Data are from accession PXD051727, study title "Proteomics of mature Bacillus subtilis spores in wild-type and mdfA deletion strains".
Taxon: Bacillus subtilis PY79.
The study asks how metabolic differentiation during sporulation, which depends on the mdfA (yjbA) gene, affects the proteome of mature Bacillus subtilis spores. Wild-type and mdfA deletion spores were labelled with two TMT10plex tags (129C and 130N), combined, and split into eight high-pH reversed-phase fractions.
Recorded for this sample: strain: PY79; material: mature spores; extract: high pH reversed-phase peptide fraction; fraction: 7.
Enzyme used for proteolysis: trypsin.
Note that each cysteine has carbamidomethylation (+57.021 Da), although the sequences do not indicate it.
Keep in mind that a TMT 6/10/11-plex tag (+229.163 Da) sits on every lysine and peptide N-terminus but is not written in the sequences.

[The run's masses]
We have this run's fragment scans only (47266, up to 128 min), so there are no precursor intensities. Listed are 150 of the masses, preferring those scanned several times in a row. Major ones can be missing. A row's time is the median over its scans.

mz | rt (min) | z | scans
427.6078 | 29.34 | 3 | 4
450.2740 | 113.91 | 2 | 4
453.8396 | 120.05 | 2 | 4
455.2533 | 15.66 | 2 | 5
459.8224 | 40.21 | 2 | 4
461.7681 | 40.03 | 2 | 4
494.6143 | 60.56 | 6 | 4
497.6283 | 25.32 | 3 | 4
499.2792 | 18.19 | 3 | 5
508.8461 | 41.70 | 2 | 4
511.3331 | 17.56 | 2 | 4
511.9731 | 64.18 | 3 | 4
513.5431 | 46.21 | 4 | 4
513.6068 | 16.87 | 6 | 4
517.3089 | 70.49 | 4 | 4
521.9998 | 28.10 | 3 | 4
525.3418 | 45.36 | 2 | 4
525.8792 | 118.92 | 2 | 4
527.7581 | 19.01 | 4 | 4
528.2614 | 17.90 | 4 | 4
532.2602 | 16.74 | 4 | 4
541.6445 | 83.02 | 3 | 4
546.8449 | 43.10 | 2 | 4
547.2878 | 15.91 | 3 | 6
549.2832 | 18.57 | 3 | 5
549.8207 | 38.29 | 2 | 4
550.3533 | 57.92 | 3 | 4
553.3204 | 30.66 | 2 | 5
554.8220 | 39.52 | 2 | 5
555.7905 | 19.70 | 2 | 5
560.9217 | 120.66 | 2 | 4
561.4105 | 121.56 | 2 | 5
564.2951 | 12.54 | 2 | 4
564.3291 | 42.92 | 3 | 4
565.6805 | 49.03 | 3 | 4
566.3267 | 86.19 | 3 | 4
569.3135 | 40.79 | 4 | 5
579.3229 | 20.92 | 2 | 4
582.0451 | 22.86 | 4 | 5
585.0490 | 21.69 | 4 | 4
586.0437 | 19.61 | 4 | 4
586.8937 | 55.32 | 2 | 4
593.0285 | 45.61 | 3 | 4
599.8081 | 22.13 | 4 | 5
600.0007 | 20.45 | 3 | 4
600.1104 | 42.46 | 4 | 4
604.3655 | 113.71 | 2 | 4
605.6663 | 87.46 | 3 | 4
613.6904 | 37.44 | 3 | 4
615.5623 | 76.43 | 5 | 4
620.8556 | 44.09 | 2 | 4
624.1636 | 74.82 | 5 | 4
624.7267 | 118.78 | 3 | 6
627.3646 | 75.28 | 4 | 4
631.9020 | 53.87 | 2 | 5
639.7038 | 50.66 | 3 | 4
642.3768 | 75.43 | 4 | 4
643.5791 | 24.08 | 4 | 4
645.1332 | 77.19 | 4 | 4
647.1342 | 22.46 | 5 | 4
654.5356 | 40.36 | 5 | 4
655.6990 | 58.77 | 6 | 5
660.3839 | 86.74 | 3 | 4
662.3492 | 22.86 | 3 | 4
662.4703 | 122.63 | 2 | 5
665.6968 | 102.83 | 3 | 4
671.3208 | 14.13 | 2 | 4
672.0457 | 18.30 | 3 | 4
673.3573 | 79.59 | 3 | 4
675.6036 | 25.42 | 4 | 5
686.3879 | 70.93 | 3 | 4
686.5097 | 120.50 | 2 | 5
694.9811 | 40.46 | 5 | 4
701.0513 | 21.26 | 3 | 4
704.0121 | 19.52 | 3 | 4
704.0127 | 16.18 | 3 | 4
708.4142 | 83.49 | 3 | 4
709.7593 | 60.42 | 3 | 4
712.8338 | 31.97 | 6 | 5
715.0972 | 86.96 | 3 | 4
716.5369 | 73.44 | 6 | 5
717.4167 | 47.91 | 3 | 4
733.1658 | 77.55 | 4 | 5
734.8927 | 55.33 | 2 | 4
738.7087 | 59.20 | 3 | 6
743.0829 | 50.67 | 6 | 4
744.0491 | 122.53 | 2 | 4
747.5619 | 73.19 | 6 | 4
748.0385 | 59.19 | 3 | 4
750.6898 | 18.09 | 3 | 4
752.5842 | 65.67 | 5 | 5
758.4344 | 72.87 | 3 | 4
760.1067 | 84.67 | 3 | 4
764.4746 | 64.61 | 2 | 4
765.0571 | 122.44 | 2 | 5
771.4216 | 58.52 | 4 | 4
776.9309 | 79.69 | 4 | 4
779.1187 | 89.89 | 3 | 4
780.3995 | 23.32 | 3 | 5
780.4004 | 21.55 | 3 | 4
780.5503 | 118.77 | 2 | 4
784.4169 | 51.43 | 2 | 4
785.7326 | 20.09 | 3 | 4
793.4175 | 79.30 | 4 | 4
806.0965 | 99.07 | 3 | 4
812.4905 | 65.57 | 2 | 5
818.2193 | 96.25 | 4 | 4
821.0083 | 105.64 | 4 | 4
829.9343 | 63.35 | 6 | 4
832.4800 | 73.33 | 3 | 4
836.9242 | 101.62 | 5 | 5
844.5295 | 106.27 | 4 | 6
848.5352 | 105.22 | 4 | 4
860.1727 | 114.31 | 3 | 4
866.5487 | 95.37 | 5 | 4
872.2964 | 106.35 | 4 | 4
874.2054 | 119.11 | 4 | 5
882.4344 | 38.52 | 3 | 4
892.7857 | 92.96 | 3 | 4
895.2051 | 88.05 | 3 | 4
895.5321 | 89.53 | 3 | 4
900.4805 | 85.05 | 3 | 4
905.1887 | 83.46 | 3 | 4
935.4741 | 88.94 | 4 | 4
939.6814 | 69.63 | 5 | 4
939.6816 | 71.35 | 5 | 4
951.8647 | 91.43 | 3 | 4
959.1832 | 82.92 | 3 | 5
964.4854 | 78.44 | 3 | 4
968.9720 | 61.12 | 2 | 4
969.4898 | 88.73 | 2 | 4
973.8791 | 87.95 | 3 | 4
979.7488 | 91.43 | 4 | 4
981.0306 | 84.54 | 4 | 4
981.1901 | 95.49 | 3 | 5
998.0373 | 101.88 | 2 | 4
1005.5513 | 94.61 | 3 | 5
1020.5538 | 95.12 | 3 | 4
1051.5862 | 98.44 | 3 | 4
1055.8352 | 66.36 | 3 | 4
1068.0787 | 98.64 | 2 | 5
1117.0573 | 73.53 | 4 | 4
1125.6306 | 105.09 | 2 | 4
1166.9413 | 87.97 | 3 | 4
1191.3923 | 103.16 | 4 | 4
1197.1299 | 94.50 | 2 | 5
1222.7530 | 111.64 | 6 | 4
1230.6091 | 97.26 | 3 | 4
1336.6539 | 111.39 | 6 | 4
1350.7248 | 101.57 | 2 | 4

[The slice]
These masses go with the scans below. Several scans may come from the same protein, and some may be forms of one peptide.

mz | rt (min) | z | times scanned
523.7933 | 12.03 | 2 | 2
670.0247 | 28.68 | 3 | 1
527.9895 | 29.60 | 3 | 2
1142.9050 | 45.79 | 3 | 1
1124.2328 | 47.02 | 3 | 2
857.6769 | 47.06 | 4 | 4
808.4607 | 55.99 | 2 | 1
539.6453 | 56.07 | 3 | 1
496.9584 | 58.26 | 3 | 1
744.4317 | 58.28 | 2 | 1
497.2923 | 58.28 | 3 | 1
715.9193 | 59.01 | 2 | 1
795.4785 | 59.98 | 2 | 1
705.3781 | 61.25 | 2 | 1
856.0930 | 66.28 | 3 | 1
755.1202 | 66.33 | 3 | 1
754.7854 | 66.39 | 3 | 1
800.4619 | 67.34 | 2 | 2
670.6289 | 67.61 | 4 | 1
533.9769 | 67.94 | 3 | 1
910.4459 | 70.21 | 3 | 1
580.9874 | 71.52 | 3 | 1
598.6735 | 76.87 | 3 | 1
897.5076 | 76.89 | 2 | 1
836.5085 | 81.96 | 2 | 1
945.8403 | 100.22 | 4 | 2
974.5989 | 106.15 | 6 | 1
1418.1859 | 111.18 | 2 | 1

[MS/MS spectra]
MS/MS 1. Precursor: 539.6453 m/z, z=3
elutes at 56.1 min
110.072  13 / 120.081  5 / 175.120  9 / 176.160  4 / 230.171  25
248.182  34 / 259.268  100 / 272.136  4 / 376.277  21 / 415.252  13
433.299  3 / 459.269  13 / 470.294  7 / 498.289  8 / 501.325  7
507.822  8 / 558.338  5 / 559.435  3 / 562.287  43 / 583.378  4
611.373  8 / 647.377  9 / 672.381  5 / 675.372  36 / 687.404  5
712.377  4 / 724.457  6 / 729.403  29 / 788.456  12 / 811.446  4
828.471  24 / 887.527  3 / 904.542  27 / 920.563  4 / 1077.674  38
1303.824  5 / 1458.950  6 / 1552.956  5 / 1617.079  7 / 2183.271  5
Assignments:
175.12,y1+
459.27,y4+
558.34,y5+
672.38,y6+
729.40,y7+
828.47,y8+
415.25,b2+
562.29,b3+
675.37,b4+
788.46,b5+
887.53,b6+
272.14,y2-NH3+
712.38,y7-NH3+
811.45,y8-NH3+
498.29,b3-CH4SO+
611.37,b4-CH4SO+
724.46,b5-CH4SO+
647.38,a4+
230.17,tag ion
Top candidate: QGM[Oxidation]LLVGNVGINR selected as M+1
Match confidence: 0.99
Source protein: Cell wall hydrolase CwlJ (cwlJ, P42249)

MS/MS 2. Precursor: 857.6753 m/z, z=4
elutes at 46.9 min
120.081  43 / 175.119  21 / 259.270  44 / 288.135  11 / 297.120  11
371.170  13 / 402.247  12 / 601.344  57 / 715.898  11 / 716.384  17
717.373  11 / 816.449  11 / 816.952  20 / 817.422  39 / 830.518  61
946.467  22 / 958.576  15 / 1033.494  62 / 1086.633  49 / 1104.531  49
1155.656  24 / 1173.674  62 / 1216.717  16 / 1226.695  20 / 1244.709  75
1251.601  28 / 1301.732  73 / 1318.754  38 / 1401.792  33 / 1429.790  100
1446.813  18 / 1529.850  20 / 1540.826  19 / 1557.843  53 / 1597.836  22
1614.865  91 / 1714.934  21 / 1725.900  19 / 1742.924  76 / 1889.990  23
Assignments:
175.12,y1+
402.25,y3+
601.34,y5+
817.42,y7+
946.47,y8+
1033.49,y9+
1104.53,y10+
1251.60,y11+
830.52,b3+
958.58,b4+
1086.63,b5+
1173.67,b6+
1244.71,b7+
1301.73,b8+
1429.79,b9+
1557.84,b10+
1614.87,b11+
1742.92,b12+
1889.99,b13+
1155.66,b6-H2O+
1226.70,b7-H2O+
1540.83,b10-NH3+
1597.84,b11-NH3+
1725.90,b12-NH3+
1216.72,a7+
1401.79,a9+
1529.85,a10+
1714.93,a12+
371.17,internal GQQG
120.08,immonium F
Top candidate: KQN[Deamidated]QQSAGQQGQFGTEFASETDAQQVR
Match confidence: 0.90
Alternative assignments: KQ[Deamidated]NQQSAGQQGQFGTEFASETDAQQVR (confidence 0.05)
Source protein: Small, acid-soluble spore protein gamma-type (sspE, P07784)

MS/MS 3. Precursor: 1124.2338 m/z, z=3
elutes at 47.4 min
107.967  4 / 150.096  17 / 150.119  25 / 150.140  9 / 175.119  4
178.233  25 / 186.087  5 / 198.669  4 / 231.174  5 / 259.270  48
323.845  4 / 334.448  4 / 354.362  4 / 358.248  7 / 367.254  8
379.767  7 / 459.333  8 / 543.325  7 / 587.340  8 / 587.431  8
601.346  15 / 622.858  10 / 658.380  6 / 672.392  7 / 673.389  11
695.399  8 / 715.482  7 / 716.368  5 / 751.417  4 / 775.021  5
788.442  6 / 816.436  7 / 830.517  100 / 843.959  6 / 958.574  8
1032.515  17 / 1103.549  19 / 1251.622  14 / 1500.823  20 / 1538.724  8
Assignments:
175.12,y1+
601.35,y5+
716.37,y6+
1538.72,y14+
587.43,b1+
715.48,b2+
358.25,b2++
830.52,b3+
958.57,b4+
587.34,b6++
622.86,b7++
658.38,b8++
1500.82,b10+
186.09,internal GQ
Top candidate: KQN[Deamidated]QQSAAGQGQFGTEFASETDAQQVR
Match confidence: 0.90
Source protein: Small, acid-soluble spore protein gamma-type (sspE, P07784) (or a close relative)

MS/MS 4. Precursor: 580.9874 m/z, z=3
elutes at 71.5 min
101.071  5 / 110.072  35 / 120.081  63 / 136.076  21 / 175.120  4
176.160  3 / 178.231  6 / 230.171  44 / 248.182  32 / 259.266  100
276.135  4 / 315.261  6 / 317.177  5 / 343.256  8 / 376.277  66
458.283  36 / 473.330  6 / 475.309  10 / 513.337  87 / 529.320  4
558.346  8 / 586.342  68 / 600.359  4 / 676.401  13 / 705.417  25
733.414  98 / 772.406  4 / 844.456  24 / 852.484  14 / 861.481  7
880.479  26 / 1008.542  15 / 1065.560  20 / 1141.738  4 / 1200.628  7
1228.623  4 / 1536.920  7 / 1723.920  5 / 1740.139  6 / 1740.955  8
Assignments:
376.28,y1+
513.34,y2+
676.40,y3+
861.48,y5+
343.26,b1+
458.28,b2+
586.34,b3+
733.41,b4+
880.48,b5+
1008.54,b6+
1065.56,b7+
1228.62,b8+
844.46,y5-NH3+
315.26,a1+
558.35,a3+
705.42,a4+
852.48,a5+
1200.63,a8+
1740.96,precursor+
276.14,internal QF
101.07,immonium Q
110.07,immonium H
120.08,immonium F
136.08,immonium Y
230.17,tag ion
Top candidate: LDQFFQGYHK
Match confidence: 0.99
Source protein: Putative gamma-glutamylcyclotransferase YkqA (ykqA, P39759)

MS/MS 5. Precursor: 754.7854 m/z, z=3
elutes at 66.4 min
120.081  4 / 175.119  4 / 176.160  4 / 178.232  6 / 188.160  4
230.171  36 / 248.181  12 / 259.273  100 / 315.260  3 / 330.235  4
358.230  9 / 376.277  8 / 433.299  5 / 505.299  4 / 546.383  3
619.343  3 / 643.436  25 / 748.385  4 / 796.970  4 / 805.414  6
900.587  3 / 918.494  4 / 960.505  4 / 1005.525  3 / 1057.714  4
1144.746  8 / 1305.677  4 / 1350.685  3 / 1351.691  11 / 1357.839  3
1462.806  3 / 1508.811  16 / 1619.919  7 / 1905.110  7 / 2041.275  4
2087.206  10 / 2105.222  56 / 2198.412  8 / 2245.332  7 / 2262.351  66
Assignments:
376.28,y1+
433.30,y2+
546.38,y3+
643.44,y4+
1057.71,y6+
1144.75,y7+
358.23,b1+
505.30,b2+
619.34,b3+
748.39,b4+
805.41,b5+
918.49,b6+
1005.53,b7+
1619.92,b11+
330.24,a1+
2262.35,precursor+
120.08,immonium F
230.17,tag ion
Top candidate: QFNEGLSLSGKPLGK
Match confidence: 0.99
Source protein: Bifunctional homocysteine S-methyltransferase/5,10-methylenetetrahydrofolate reductase (yitJ, O06745)

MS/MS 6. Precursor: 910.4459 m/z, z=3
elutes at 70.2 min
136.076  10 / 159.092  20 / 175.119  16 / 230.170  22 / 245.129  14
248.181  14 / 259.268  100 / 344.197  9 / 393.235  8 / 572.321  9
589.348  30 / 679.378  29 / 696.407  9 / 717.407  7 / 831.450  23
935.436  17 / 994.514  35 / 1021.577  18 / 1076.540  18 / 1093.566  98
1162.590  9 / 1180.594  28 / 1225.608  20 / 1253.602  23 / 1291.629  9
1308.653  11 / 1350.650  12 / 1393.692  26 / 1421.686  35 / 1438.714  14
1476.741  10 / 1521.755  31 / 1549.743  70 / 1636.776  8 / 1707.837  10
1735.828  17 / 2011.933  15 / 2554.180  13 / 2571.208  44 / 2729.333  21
Assignments:
175.12,y1+
589.35,y5+
717.41,y6+
831.45,y7+
994.51,y8+
1180.59,y9+
1308.65,y10+
1476.74,y12+
1636.78,y13+
393.24,b1+
696.41,b3+
1093.57,b7+
1253.60,b8+
1350.65,b9+
1421.69,b10+
1549.74,b11+
1735.83,b12+
572.32,y5-NH3+
1291.63,y10-NH3+
679.38,b3-NH3+
1076.54,b7-NH3+
1225.61,a8+
1393.69,a10+
1521.76,a11+
1707.84,a12+
2729.33,precursor+
245.13,internal PF
344.20,internal PFV
136.08,immonium Y
159.09,immonium W
230.17,tag ion
Top candidate: YFRPQGDCPAQWYNQPFVAR
Match confidence: 0.99
Source protein: Cell wall hydrolase CwlJ (cwlJ, P42249)

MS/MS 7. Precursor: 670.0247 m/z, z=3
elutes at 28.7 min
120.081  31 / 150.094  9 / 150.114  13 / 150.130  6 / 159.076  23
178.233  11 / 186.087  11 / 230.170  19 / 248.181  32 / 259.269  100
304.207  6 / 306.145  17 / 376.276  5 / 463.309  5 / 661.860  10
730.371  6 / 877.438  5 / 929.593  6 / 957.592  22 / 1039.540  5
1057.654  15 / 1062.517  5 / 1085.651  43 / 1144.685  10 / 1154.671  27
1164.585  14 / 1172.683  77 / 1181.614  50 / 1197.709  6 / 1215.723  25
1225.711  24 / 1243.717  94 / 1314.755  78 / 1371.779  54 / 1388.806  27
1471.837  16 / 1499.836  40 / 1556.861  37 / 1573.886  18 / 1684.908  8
Assignments:
957.59,b4+
1085.65,b5+
1172.68,b6+
1243.72,b7+
1314.76,b8+
1371.78,b9+
1499.84,b10+
1556.86,b11+
1684.91,b12+
159.08,y2-H2O+
306.15,y3-H2O+
1154.67,b6-H2O+
1225.71,b7-H2O+
929.59,a4+
1057.65,a5+
1144.69,a6+
1215.72,a7+
1471.84,a10+
186.09,internal GQ
120.08,immonium F
230.17,tag ion
Top candidate: KQNQQSAAGQGQFGT
Match confidence: 0.99
Source protein: Small, acid-soluble spore protein gamma-type (sspE, P07784) (or a close relative)

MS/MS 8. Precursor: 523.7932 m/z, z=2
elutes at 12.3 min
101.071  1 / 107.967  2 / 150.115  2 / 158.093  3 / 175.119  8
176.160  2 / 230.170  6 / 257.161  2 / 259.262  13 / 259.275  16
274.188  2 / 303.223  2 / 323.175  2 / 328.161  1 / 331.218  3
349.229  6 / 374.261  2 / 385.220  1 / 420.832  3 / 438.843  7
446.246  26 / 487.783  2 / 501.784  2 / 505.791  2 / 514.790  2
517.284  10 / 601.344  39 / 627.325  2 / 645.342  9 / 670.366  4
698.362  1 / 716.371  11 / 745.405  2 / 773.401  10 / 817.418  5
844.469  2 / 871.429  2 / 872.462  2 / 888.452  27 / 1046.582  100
Relative to scan 3, this peptide measures about 2324.11 Da lighter. Recurring here: that scan's y1+, y5+ and y6+.
Assignments:
175.12,y1+
274.19,y2+
601.34,y5+
716.37,y6+
331.22,b1+
446.25,b2+
517.28,b3+
645.34,b4+
773.40,b5+
872.46,b6+
158.09,y1-NH3+
257.16,y2-NH3+
385.22,y3-NH3+
698.36,y6-H2O+
627.33,b4-H2O+
303.22,a1+
745.41,a5+
844.47,a6+
514.79,precursor-H2O++
1046.58,precursor+
328.16,internal AQQ
101.07,immonium Q
230.17,tag ion
Top candidate: TDAQQVR
Match confidence: 0.99
Source protein: Small, acid-soluble spore protein gamma-type (sspE, P07784) (or a close relative)

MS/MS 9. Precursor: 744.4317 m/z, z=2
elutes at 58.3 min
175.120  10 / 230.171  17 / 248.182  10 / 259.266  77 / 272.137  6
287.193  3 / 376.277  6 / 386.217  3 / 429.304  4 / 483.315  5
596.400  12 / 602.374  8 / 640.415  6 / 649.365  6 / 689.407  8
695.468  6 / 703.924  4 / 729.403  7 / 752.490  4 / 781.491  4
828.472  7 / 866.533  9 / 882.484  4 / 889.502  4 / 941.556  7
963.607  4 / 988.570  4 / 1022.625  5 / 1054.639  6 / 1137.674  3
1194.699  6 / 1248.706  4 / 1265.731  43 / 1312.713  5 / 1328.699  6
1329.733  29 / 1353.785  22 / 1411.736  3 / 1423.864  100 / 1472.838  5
Assignments:
175.12,y1+
729.40,y7+
828.47,y8+
941.56,y9+
1054.64,y10+
287.19,b1+
272.14,y2-NH3+
1137.67,y11-CH4SO+
483.32,b3-CH4SO+
596.40,b4-CH4SO+
695.47,b5-CH4SO+
752.49,b6-CH4SO+
866.53,b7-CH4SO+
1022.63,b9-CH4SO+
230.17,tag ion
Top candidate: GM[Oxidation]LLVGNVGINR
Match confidence: 0.90
Source protein: Cell wall hydrolase CwlJ (cwlJ, P42249)

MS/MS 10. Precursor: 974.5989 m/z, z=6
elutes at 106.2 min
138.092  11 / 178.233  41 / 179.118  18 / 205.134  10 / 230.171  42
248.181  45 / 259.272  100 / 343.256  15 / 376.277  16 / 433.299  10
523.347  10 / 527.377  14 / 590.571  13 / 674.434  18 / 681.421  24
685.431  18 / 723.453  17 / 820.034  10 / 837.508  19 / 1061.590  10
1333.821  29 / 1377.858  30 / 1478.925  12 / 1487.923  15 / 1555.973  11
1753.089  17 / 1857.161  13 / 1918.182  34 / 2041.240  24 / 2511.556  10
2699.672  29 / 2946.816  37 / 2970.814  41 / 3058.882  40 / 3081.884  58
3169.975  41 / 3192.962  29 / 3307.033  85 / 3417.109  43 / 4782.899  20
Assignments: none made
Top candidate: unknown

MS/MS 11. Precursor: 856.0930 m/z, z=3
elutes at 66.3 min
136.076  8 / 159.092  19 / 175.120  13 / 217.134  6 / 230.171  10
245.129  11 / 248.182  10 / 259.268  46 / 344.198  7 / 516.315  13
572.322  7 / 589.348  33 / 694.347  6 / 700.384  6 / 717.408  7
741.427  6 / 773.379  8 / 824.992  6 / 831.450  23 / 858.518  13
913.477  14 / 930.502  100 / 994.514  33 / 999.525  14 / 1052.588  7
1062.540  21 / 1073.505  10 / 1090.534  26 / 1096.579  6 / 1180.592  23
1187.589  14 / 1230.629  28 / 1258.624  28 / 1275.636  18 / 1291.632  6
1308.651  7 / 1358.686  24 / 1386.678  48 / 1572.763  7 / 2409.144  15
Against scan 6, this peptide measures about 163.06 Da lighter. The peaks in common include that scan's y1+, y5+, y6+, y7+, y8+, y9+ and y10+. Shifted by that mass: scan 6's b7+ to 930.50 (b6+ here), b8+ to 1090.53 (b7+ here), b9+ to 1187.59 (b8+ here), b10+ to 1258.62 (b9+ here), b11+ to 1386.68 (b10+ here).
Assignments:
175.12,y1+
589.35,y5+
717.41,y6+
831.45,y7+
994.51,y8+
1180.59,y9+
1308.65,y10+
930.50,b6+
1090.53,b7+
1187.59,b8+
1258.62,b9+
1386.68,b10+
1572.76,b11+
572.32,y5-NH3+
700.38,y6-NH3+
1291.63,y10-NH3+
516.32,b2-NH3+
741.43,b4-NH3+
913.48,b6-NH3+
1073.51,b7-NH3+
1062.54,a7+
1230.63,a9+
1358.69,a10+
217.13,internal PF-CO
245.13,internal PF
344.20,internal PFV
136.08,immonium Y
159.09,immonium W
230.17,tag ion
Top candidate: FRPQGDCPAQWYNQPFVAR
Match confidence: 0.99
Source protein: Cell wall hydrolase CwlJ (cwlJ, P42249)

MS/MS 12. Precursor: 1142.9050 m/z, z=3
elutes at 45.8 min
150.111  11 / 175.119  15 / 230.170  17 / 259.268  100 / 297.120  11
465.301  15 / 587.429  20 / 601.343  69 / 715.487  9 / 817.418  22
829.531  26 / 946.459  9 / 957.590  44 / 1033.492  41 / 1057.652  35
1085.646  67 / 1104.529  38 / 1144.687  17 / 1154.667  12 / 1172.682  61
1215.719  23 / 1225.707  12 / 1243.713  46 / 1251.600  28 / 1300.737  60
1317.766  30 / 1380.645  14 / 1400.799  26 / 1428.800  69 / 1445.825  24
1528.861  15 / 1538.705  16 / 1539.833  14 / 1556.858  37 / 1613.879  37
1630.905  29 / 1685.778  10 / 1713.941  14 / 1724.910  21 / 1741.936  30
Against scan 2, the neutral mass is about 0.98 Da lighter. Shared peaks include that scan's y1+, y5+, y7+, y8+, y9+, y10+ and y11+. Shifted by that mass: that scan's b3+ to 829.53, b4+ to 957.59, b5+ to 1085.65, b6+ to 1172.68, b7+ to 1243.71.
Assignments:
175.12,y1+
601.34,y5+
817.42,y7+
946.46,y8+
1033.49,y9+
1104.53,y10+
1251.60,y11+
1380.65,y12+
1538.71,y14+
1685.78,y15+
587.43,b1+
715.49,b2+
829.53,b3+
957.59,b4+
1085.65,b5+
1172.68,b6+
1243.71,b7+
1300.74,b8+
1428.80,b9+
1556.86,b10+
1613.88,b11+
1741.94,b12+
1154.67,b6-H2O+
1225.71,b7-H2O+
1539.83,b10-NH3+
1724.91,b12-NH3+
1057.65,a5+
1144.69,a6+
1215.72,a7+
1400.80,a9+
1528.86,a10+
1713.94,a12+
230.17,tag ion
Top candidate: KQNQQSAGQQGQFGTEFASETDAQQVR
Match confidence: 0.99
Source protein: Small, acid-soluble spore protein gamma-type (sspE, P07784)

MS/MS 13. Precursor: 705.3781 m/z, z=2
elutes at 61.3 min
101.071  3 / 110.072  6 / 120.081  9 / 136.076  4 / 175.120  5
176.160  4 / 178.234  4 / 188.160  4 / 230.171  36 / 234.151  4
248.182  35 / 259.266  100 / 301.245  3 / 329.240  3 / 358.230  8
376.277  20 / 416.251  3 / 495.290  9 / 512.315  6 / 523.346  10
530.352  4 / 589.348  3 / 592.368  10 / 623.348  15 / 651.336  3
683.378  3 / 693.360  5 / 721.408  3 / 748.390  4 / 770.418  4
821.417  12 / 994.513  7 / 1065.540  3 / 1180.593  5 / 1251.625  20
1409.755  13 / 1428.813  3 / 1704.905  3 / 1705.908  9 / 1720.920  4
Against scan 11, this peptide measures about 1156.52 Da lighter. The peaks in common include scan 11's y1+, y5+ and y8+. Shifted by that mass: that scan's b11+ to 416.25 (b1+ here).
Assignments:
175.12,y1+
589.35,y5+
994.51,y8+
416.25,b1+
693.36,b3+
821.42,b4+
1065.54,b6+
1409.76,precursor+
101.07,immonium Q
120.08,immonium F
136.08,immonium Y
230.17,tag ion
Top candidate: WYNQPFVAR
Match confidence: 0.75
Alternative assignments: none of these (confidence 0.25)
Source protein: Cell wall hydrolase CwlJ (cwlJ, P42249), if the peptide is right

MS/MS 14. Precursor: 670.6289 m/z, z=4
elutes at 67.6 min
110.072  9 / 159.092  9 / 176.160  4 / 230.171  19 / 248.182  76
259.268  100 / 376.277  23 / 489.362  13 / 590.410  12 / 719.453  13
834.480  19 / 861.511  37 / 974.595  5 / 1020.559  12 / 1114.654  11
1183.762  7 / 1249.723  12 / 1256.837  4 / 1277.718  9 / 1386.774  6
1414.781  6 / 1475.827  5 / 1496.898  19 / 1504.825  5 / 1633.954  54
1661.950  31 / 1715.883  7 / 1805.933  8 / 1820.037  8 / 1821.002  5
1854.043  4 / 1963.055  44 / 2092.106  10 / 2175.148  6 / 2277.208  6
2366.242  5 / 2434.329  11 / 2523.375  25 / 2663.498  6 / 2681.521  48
Assignments: none made
Top candidate: not identified

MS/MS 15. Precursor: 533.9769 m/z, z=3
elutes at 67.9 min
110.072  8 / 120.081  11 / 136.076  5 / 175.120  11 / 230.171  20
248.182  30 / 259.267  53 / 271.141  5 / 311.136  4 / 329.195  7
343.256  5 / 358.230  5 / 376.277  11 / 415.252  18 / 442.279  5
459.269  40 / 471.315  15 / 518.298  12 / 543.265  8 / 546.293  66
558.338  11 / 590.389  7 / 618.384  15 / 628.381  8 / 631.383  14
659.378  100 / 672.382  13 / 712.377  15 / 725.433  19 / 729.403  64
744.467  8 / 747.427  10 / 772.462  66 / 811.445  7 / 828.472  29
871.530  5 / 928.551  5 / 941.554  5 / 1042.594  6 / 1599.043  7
Compared with scan 9, this peptide measures about 112.06 Da heavier. The peaks in common include that scan's y1+, y7+, y8+ and y9+.
Assignments:
175.12,y1+
459.27,y4+
558.34,y5+
672.38,y6+
729.40,y7+
828.47,y8+
941.55,y9+
358.23,b1+
415.25,b2+
546.29,b3+
659.38,b4+
772.46,b5+
871.53,b6+
928.55,b7+
1042.59,b8+
712.38,y7-NH3+
811.45,y8-NH3+
518.30,a3+
631.38,a4+
744.47,a5+
271.14,internal VGN
230.17,tag ion
Top candidate: QGMLLVGNVGINR
Match confidence: 0.99
Source protein: Cell wall hydrolase CwlJ (cwlJ, P42249)

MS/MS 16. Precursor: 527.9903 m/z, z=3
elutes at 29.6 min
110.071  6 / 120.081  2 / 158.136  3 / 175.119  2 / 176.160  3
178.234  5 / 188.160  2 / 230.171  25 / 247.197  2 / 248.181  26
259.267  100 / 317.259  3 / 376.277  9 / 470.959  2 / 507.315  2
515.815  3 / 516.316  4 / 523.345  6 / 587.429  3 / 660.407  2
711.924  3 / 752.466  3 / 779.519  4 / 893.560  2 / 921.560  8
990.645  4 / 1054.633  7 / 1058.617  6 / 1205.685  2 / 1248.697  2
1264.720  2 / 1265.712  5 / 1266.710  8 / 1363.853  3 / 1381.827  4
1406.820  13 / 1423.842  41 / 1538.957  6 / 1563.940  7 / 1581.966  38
Assignments:
376.28,y1+
523.35,y2+
660.41,y3+
587.43,b1+
921.56,b4+
1058.62,b5+
1205.69,b6+
779.52,a3+
893.56,a4+
110.07,immonium H
120.08,immonium F
230.17,tag ion
Top candidate: KGYNHFK selected as M+1
Match confidence: 0.65
Alternative assignments: none of these (confidence 0.35)
Source protein: Thiamine-monophosphate kinase (thiL, O05514), if the peptide is right

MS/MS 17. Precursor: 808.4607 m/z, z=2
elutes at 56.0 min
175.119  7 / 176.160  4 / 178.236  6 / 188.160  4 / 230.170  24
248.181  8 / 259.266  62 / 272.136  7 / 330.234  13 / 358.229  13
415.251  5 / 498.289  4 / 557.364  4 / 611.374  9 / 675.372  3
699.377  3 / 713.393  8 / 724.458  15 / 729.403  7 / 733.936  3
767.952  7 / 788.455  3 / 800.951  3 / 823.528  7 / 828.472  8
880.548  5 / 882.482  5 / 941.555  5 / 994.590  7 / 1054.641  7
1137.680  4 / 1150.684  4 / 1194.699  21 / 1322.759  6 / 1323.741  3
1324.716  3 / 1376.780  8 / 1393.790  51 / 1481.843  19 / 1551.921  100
Against scan 15, this peptide measures about 16.00 Da heavier. The peaks in common include that scan's b1+, b2+, y1+, y7+, y8+ and y9+. Moved by the same mass: that scan's b4+ to 675.37, b5+ to 788.46.
Assignments:
175.12,y1+
729.40,y7+
828.47,y8+
941.56,y9+
1054.64,y10+
358.23,b1+
415.25,b2+
675.37,b4+
788.46,b5+
272.14,y2-NH3+
1137.68,y11-CH4SO+
1194.70,y12-CH4SO+
498.29,b3-CH4SO+
611.37,b4-CH4SO+
724.46,b5-CH4SO+
823.53,b6-CH4SO+
880.55,b7-CH4SO+
994.59,b8-CH4SO+
1150.68,b10-CH4SO+
330.23,a1+
230.17,tag ion
Top candidate: QGM[Oxidation]LLVGNVGINR
Match confidence: 0.99
Source protein: Cell wall hydrolase CwlJ (cwlJ, P42249)

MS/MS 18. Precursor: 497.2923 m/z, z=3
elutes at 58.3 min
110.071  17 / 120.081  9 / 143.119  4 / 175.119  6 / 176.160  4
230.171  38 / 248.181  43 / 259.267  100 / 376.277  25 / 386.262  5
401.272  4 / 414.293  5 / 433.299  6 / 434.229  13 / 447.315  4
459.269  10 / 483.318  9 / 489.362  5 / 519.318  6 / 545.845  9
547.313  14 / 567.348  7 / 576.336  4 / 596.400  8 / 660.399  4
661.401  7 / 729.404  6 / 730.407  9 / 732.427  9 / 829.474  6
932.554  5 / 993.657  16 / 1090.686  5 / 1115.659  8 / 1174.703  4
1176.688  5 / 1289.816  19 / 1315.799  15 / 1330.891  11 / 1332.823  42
Assignments:
175.12,y1+
459.27,y4+
729.40,y7+
434.23,b2+
547.31,b3+
660.40,b4+
483.32,b3-CH4SO+
596.40,b4-CH4SO+
519.32,a3+
230.17,tag ion
661.40,b4+ isotope
730.41,y7+ isotope
Top candidate: GM[Oxidation]LLVGNVGINR selected as M+2
Match confidence: 0.80
Alternative assignments: none of these (confidence 0.20)
Source protein: Cell wall hydrolase CwlJ (cwlJ, P42249), if the peptide is right

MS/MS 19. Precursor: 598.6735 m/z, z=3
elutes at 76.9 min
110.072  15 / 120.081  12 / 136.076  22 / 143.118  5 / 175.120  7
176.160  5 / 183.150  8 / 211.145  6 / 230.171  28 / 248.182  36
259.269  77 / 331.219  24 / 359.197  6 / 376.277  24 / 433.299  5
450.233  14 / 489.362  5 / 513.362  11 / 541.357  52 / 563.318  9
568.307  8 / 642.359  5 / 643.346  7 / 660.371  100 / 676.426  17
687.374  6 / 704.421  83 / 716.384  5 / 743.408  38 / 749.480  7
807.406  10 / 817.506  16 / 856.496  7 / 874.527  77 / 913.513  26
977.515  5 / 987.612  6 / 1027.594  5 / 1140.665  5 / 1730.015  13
Assignments:
175.12,y1+
450.23,y4+
563.32,y5+
660.37,y6+
807.41,y7+
977.52,y9+
331.22,b1+
541.36,b3+
704.42,b4+
817.51,b5+
874.53,b6+
987.61,b7+
642.36,y6-H2O+
643.35,y6-NH3+
743.41,y7-CH4SO+
856.50,y8-CH4SO+
913.51,y9-CH4SO+
513.36,a3+
676.43,a4+
183.15,internal PI-CO
211.15,internal PI
136.08,immonium Y
230.17,tag ion
Top candidate: TPIYIGIM[Oxidation]PLTSSR
Match confidence: 0.99
Source protein: Bifunctional homocysteine S-methyltransferase/5,10-methylenetetrahydrofolate reductase (yitJ, O06745)

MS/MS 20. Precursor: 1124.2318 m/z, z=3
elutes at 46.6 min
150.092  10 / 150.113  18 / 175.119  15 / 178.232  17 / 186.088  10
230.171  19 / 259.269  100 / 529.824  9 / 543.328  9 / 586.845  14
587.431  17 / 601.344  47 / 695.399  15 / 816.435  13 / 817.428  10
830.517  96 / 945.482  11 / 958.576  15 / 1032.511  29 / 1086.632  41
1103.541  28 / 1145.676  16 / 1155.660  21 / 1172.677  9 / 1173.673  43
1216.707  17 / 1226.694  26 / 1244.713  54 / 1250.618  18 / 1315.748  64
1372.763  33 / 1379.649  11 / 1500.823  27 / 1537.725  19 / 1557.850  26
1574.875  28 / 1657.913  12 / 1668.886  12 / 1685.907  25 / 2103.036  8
Same precursor as scan 3. Shared peaks include scan 3's b1+, b3+, b4+, b10+, y1+ and y5+.
Assignments:
175.12,y1+
601.34,y5+
817.43,y7+
587.43,b1+
830.52,b3+
958.58,b4+
1086.63,b5+
1173.67,b6+
1244.71,b7+
1315.75,b8+
1372.76,b9+
1500.82,b10+
1557.85,b11+
1685.91,b12+
1155.66,b6-H2O+
1226.69,b7-H2O+
1668.89,b12-NH3+
2103.04,b16-NH3+
1145.68,a6+
1216.71,a7+
1657.91,a12+
186.09,internal GQ
230.17,tag ion
Top candidate: KQN[Deamidated]QQSAAGQGQFGTEFASETDAQQVR
Match confidence: 0.95
Source protein: Small, acid-soluble spore protein gamma-type (sspE, P07784) (or a close relative)

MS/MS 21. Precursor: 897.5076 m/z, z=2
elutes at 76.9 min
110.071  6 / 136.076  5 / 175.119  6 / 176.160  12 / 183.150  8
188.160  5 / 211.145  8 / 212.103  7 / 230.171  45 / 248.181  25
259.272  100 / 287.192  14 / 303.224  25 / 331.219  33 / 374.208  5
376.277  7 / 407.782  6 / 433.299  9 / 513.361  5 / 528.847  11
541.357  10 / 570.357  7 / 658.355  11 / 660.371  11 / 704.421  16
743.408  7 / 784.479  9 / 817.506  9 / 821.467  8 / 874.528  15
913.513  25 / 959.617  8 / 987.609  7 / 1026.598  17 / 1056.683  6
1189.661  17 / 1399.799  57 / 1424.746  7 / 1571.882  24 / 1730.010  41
Same neutral mass as scan 19, in a different charge state and at about the same time. Shared peaks include scan 19's b1+, b3+, b4+, b5+, b6+, b7+, y1+ and y6+.
Assignments:
175.12,y1+
660.37,y6+
331.22,b1+
541.36,b3+
704.42,b4+
817.51,b5+
874.53,b6+
987.61,b7+
743.41,y7-CH4SO+
913.51,y9-CH4SO+
1026.60,y10-CH4SO+
1189.66,y11-CH4SO+
1399.80,y13-CH4SO+
303.22,a1+
513.36,a3+
959.62,a7+
374.21,internal PIY
136.08,immonium Y
230.17,tag ion
Top candidate: TPIYIGIM[Oxidation]PLTSSR
Match confidence: 0.99
Source protein: Bifunctional homocysteine S-methyltransferase/5,10-methylenetetrahydrofolate reductase (yitJ, O06745)

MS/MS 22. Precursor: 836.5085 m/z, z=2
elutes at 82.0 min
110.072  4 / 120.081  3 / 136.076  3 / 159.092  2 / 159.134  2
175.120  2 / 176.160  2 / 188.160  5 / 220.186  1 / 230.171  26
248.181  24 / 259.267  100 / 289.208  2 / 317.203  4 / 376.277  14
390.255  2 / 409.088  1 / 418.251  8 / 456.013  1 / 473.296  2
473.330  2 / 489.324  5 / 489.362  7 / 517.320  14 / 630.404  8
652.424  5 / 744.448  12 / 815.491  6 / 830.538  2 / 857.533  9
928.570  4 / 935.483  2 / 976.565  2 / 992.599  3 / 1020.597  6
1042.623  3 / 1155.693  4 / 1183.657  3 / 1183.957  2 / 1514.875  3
Assignments:
376.28,y1+
489.36,y2+
652.42,y3+
815.49,y4+
928.57,y5+
1042.62,y6+
1155.69,y7+
317.20,b1+
418.25,b2+
517.32,b3+
630.40,b4+
744.45,b5+
857.53,b6+
1020.60,b7+
1183.66,b8+
289.21,a1+
390.26,a2+
489.32,a3+
992.60,a7+
136.08,immonium Y
230.17,tag ion
Top candidate: STVINLYYLK
Match confidence: 0.99
Source protein: Uncharacterized protein YdgB (ydgB, P96700)

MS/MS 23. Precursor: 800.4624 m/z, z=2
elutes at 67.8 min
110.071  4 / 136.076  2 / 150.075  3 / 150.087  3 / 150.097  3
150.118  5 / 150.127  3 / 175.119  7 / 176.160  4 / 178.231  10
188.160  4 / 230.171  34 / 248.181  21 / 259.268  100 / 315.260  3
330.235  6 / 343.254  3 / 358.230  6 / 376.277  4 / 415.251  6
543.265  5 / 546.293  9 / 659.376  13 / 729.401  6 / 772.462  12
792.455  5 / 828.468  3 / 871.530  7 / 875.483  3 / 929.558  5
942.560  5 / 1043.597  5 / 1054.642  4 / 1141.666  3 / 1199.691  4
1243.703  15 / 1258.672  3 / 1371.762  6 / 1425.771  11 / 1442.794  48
Same neutral mass as scan 15, in a different charge state and at about the same time. Recurring here: that scan's b2+, b3+, b4+, b5+, b6+, y1+, y7+ and y8+.
Assignments:
175.12,y1+
729.40,y7+
828.47,y8+
1054.64,y10+
358.23,b1+
415.25,b2+
546.29,b3+
659.38,b4+
772.46,b5+
871.53,b6+
1141.67,b9+
330.24,a1+
230.17,tag ion
Top candidate: QGMLLVGNVGINR
Match confidence: 0.99
Source protein: Cell wall hydrolase CwlJ (cwlJ, P42249)

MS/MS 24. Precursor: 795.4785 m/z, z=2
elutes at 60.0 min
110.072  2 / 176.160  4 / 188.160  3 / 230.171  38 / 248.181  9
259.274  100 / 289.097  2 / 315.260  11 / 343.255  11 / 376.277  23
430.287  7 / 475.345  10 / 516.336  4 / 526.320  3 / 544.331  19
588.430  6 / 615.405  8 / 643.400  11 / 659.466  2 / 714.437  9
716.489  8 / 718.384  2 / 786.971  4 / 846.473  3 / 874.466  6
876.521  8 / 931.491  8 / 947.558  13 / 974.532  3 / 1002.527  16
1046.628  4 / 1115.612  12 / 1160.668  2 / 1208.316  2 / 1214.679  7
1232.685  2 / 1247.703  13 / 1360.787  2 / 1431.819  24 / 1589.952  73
Assignments:
376.28,y1+
475.35,y2+
588.43,y3+
659.47,y4+
716.49,y5+
876.52,y6+
947.56,y7+
1046.63,y8+
1160.67,y9+
1247.70,y10+
343.26,b1+
430.29,b2+
544.33,b3+
643.40,b4+
714.44,b5+
874.47,b6+
931.49,b7+
1002.53,b8+
1115.61,b9+
1214.68,b10+
526.32,b3-H2O+
315.26,a1+
516.34,a3+
615.41,a4+
846.47,a6+
974.53,a8+
786.97,precursor-NH3++
1589.95,precursor+
289.10,internal ACG
230.17,tag ion
Top candidate: ISNVACGALVK
Match confidence: 0.99
Source protein: Bifunctional homocysteine S-methyltransferase/5,10-methylenetetrahydrofolate reductase (yitJ, O06745)

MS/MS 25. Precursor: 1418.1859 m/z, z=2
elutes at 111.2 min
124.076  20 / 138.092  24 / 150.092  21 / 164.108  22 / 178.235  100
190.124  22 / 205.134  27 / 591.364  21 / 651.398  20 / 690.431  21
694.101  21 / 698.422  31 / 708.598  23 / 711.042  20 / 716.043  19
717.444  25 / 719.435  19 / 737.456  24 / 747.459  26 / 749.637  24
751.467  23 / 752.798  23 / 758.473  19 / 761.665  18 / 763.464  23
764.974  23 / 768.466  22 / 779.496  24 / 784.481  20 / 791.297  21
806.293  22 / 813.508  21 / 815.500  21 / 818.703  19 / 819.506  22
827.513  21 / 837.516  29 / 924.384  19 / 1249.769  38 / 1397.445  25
Assignments: none made
Top candidate: none found

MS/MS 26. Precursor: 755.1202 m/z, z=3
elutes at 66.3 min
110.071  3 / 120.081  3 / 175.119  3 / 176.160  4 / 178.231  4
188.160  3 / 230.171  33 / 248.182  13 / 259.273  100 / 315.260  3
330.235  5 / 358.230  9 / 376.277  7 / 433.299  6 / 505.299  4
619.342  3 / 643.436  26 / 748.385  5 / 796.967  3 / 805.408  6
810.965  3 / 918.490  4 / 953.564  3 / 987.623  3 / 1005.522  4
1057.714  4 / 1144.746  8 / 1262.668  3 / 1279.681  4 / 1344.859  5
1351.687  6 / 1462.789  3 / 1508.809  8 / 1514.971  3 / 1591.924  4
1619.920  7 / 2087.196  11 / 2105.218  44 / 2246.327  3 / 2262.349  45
Assignments:
376.28,y1+
433.30,y2+
643.44,y4+
1057.71,y6+
1144.75,y7+
1344.86,y9+
1514.97,y11+
358.23,b1+
505.30,b2+
619.34,b3+
748.39,b4+
805.41,b5+
918.49,b6+
1005.52,b7+
1262.67,b10+
1619.92,b11+
330.24,a1+
1591.92,a11+
2262.35,precursor+
120.08,immonium F
230.17,tag ion
Top candidate: QFNEGLSLSGKPLGK selected as M+1
Match confidence: 0.99
Source protein: Bifunctional homocysteine S-methyltransferase/5,10-methylenetetrahydrofolate reductase (yitJ, O06745)

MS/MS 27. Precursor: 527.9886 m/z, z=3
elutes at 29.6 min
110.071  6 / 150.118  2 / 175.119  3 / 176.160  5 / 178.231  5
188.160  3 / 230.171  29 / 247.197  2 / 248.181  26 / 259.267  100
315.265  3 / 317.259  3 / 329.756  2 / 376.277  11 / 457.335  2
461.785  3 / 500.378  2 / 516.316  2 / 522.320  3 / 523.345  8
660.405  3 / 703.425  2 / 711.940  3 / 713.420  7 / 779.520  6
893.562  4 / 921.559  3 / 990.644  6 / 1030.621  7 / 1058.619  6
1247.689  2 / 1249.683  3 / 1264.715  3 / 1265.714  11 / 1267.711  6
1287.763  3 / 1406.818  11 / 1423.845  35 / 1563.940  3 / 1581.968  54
Assignments:
376.28,y1+
523.35,y2+
660.41,y3+
921.56,b4+
1058.62,b5+
779.52,a3+
893.56,a4+
1030.62,a5+
110.07,immonium H
230.17,tag ion
Top candidate: KGYNHFK selected as M+1
Match confidence: 0.55
Alternative assignments: none of these (confidence 0.45)
Source protein: Thiamine-monophosphate kinase (thiL, O05514), if the peptide is right

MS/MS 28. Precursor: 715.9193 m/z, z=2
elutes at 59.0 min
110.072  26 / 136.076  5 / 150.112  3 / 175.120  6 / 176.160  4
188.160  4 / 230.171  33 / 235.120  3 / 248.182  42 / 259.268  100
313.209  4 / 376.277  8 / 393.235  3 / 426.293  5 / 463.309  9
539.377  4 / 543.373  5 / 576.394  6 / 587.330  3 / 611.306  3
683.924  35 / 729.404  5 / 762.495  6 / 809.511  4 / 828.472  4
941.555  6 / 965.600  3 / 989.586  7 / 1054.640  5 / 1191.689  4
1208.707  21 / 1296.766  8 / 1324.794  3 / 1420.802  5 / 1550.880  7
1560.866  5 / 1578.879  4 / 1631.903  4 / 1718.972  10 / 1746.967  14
Compared with scan 9, the neutral mass is about 57.02 Da lighter. Shared peaks include scan 9's y1+, y7+, y8+, y9+ and y10+.
Assignments:
175.12,y1+
729.40,y7+
828.47,y8+
941.56,y9+
1054.64,y10+
426.29,b2-CH4SO+
539.38,b3-CH4SO+
809.51,b6-CH4SO+
965.60,b8-CH4SO+
683.92,precursor-CH4SO++
230.17,tag ion
Top candidate: M[Oxidation]LLVGNVGINR
Match confidence: 0.90
Source protein: Cell wall hydrolase CwlJ (cwlJ, P42249)

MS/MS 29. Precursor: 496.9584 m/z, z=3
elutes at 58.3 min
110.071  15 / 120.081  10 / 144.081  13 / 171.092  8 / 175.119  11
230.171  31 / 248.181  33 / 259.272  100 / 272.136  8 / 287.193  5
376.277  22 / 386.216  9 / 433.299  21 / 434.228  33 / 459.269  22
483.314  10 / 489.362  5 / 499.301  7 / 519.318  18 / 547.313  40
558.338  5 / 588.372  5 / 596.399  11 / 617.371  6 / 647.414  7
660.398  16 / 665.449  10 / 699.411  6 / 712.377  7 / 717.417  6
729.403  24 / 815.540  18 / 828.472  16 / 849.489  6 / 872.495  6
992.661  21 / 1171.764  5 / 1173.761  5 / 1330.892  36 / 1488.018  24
Assignments:
175.12,y1+
459.27,y4+
558.34,y5+
729.40,y7+
828.47,y8+
287.19,b1+
434.23,b2+
547.31,b3+
660.40,b4+
272.14,y2-NH3+
712.38,y7-NH3+
483.31,b3-CH4SO+
596.40,b4-CH4SO+
519.32,a3+
230.17,tag ion
Top candidate: GM[Oxidation]LLVGNVGINR selected as M+1
Match confidence: 0.99
Source protein: Cell wall hydrolase CwlJ (cwlJ, P42249)

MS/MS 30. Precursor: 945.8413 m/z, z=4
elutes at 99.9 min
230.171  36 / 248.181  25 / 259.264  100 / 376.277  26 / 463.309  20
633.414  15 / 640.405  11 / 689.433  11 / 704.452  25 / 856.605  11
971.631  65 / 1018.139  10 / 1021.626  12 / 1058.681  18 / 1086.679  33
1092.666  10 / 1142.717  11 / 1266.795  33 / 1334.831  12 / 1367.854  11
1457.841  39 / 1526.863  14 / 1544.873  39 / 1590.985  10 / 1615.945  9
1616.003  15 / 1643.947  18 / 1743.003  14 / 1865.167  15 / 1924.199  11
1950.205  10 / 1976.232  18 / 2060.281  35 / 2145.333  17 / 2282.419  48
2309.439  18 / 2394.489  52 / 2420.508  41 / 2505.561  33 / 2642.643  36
Assignments: none made
Top candidate: unassigned

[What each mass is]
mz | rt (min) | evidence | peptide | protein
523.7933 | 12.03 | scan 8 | TDAQQVR | sspE (or a close relative)
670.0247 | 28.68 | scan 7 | KQNQQSAAGQGQFGT | sspE (or a close relative)
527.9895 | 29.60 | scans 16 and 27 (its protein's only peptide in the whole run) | KGYNHFK selected as M+1 (uncertain) | thiL, if the peptide is right (rests on one peptide)
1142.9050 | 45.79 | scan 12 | KQNQQSAGQQGQFGTEFASETDAQQVR | sspE
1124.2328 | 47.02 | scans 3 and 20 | KQN[Deamidated]QQSAAGQGQFGTEFASETDAQQVR | sspE (or a close relative)
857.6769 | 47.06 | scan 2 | KQN[Deamidated]QQSAGQQGQFGTEFASETDAQQVR (site uncertain) | sspE
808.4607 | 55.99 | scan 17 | QGM[Oxidation]LLVGNVGINR | cwlJ
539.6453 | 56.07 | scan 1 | QGM[Oxidation]LLVGNVGINR selected as M+1 | cwlJ
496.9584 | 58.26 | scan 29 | GM[Oxidation]LLVGNVGINR selected as M+1 | cwlJ
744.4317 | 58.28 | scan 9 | GM[Oxidation]LLVGNVGINR | cwlJ
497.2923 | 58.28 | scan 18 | GM[Oxidation]LLVGNVGINR selected as M+2 (uncertain) | cwlJ, if the peptide is right
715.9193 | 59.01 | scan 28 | M[Oxidation]LLVGNVGINR | cwlJ
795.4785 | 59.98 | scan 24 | ISNVACGALVK | yitJ
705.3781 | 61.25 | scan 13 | WYNQPFVAR (uncertain) | cwlJ, if the peptide is right
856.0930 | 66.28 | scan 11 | FRPQGDCPAQWYNQPFVAR | cwlJ
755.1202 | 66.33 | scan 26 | QFNEGLSLSGKPLGK selected as M+1 | yitJ
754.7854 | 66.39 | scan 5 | QFNEGLSLSGKPLGK | yitJ
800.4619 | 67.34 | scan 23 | QGMLLVGNVGINR | cwlJ
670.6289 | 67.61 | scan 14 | not assigned | -
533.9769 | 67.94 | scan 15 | QGMLLVGNVGINR | cwlJ
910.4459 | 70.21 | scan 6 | YFRPQGDCPAQWYNQPFVAR | cwlJ
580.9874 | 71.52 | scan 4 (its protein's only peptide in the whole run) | LDQFFQGYHK | ykqA (rests on one peptide)
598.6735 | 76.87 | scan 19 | TPIYIGIM[Oxidation]PLTSSR | yitJ
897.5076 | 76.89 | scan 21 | TPIYIGIM[Oxidation]PLTSSR | yitJ
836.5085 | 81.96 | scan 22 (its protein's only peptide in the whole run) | STVINLYYLK | ydgB (rests on one peptide)
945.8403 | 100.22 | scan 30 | not assigned | -
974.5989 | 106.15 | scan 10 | not assigned | -
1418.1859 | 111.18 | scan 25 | not assigned | -

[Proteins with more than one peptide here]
- Scans 1, 6, 9, 11, 15, 17, 23, 28 and 29: 5 peptides of Cell wall hydrolase CwlJ (cwlJ, P42249). These scans cover residues 28-40 and 102-121 of its 142 residues. Scans 13 and 18 may belong here too.
- Scans 2, 3, 7, 8, 12 and 20: 4 peptides of Small, acid-soluble spore protein gamma-type (sspE, P07784). These scans cover residues 17-70 of its 84 residues. 3 of the peptides could also come from a close relative.
- Scans 5, 19, 21, 24 and 26: 3 peptides of Bifunctional homocysteine S-methyltransferase/5,10-methylenetetrahydrofolate reductase (yitJ, O06745). These scans cover residues 362-372, 441-455 and 513-526 of its 612 residues.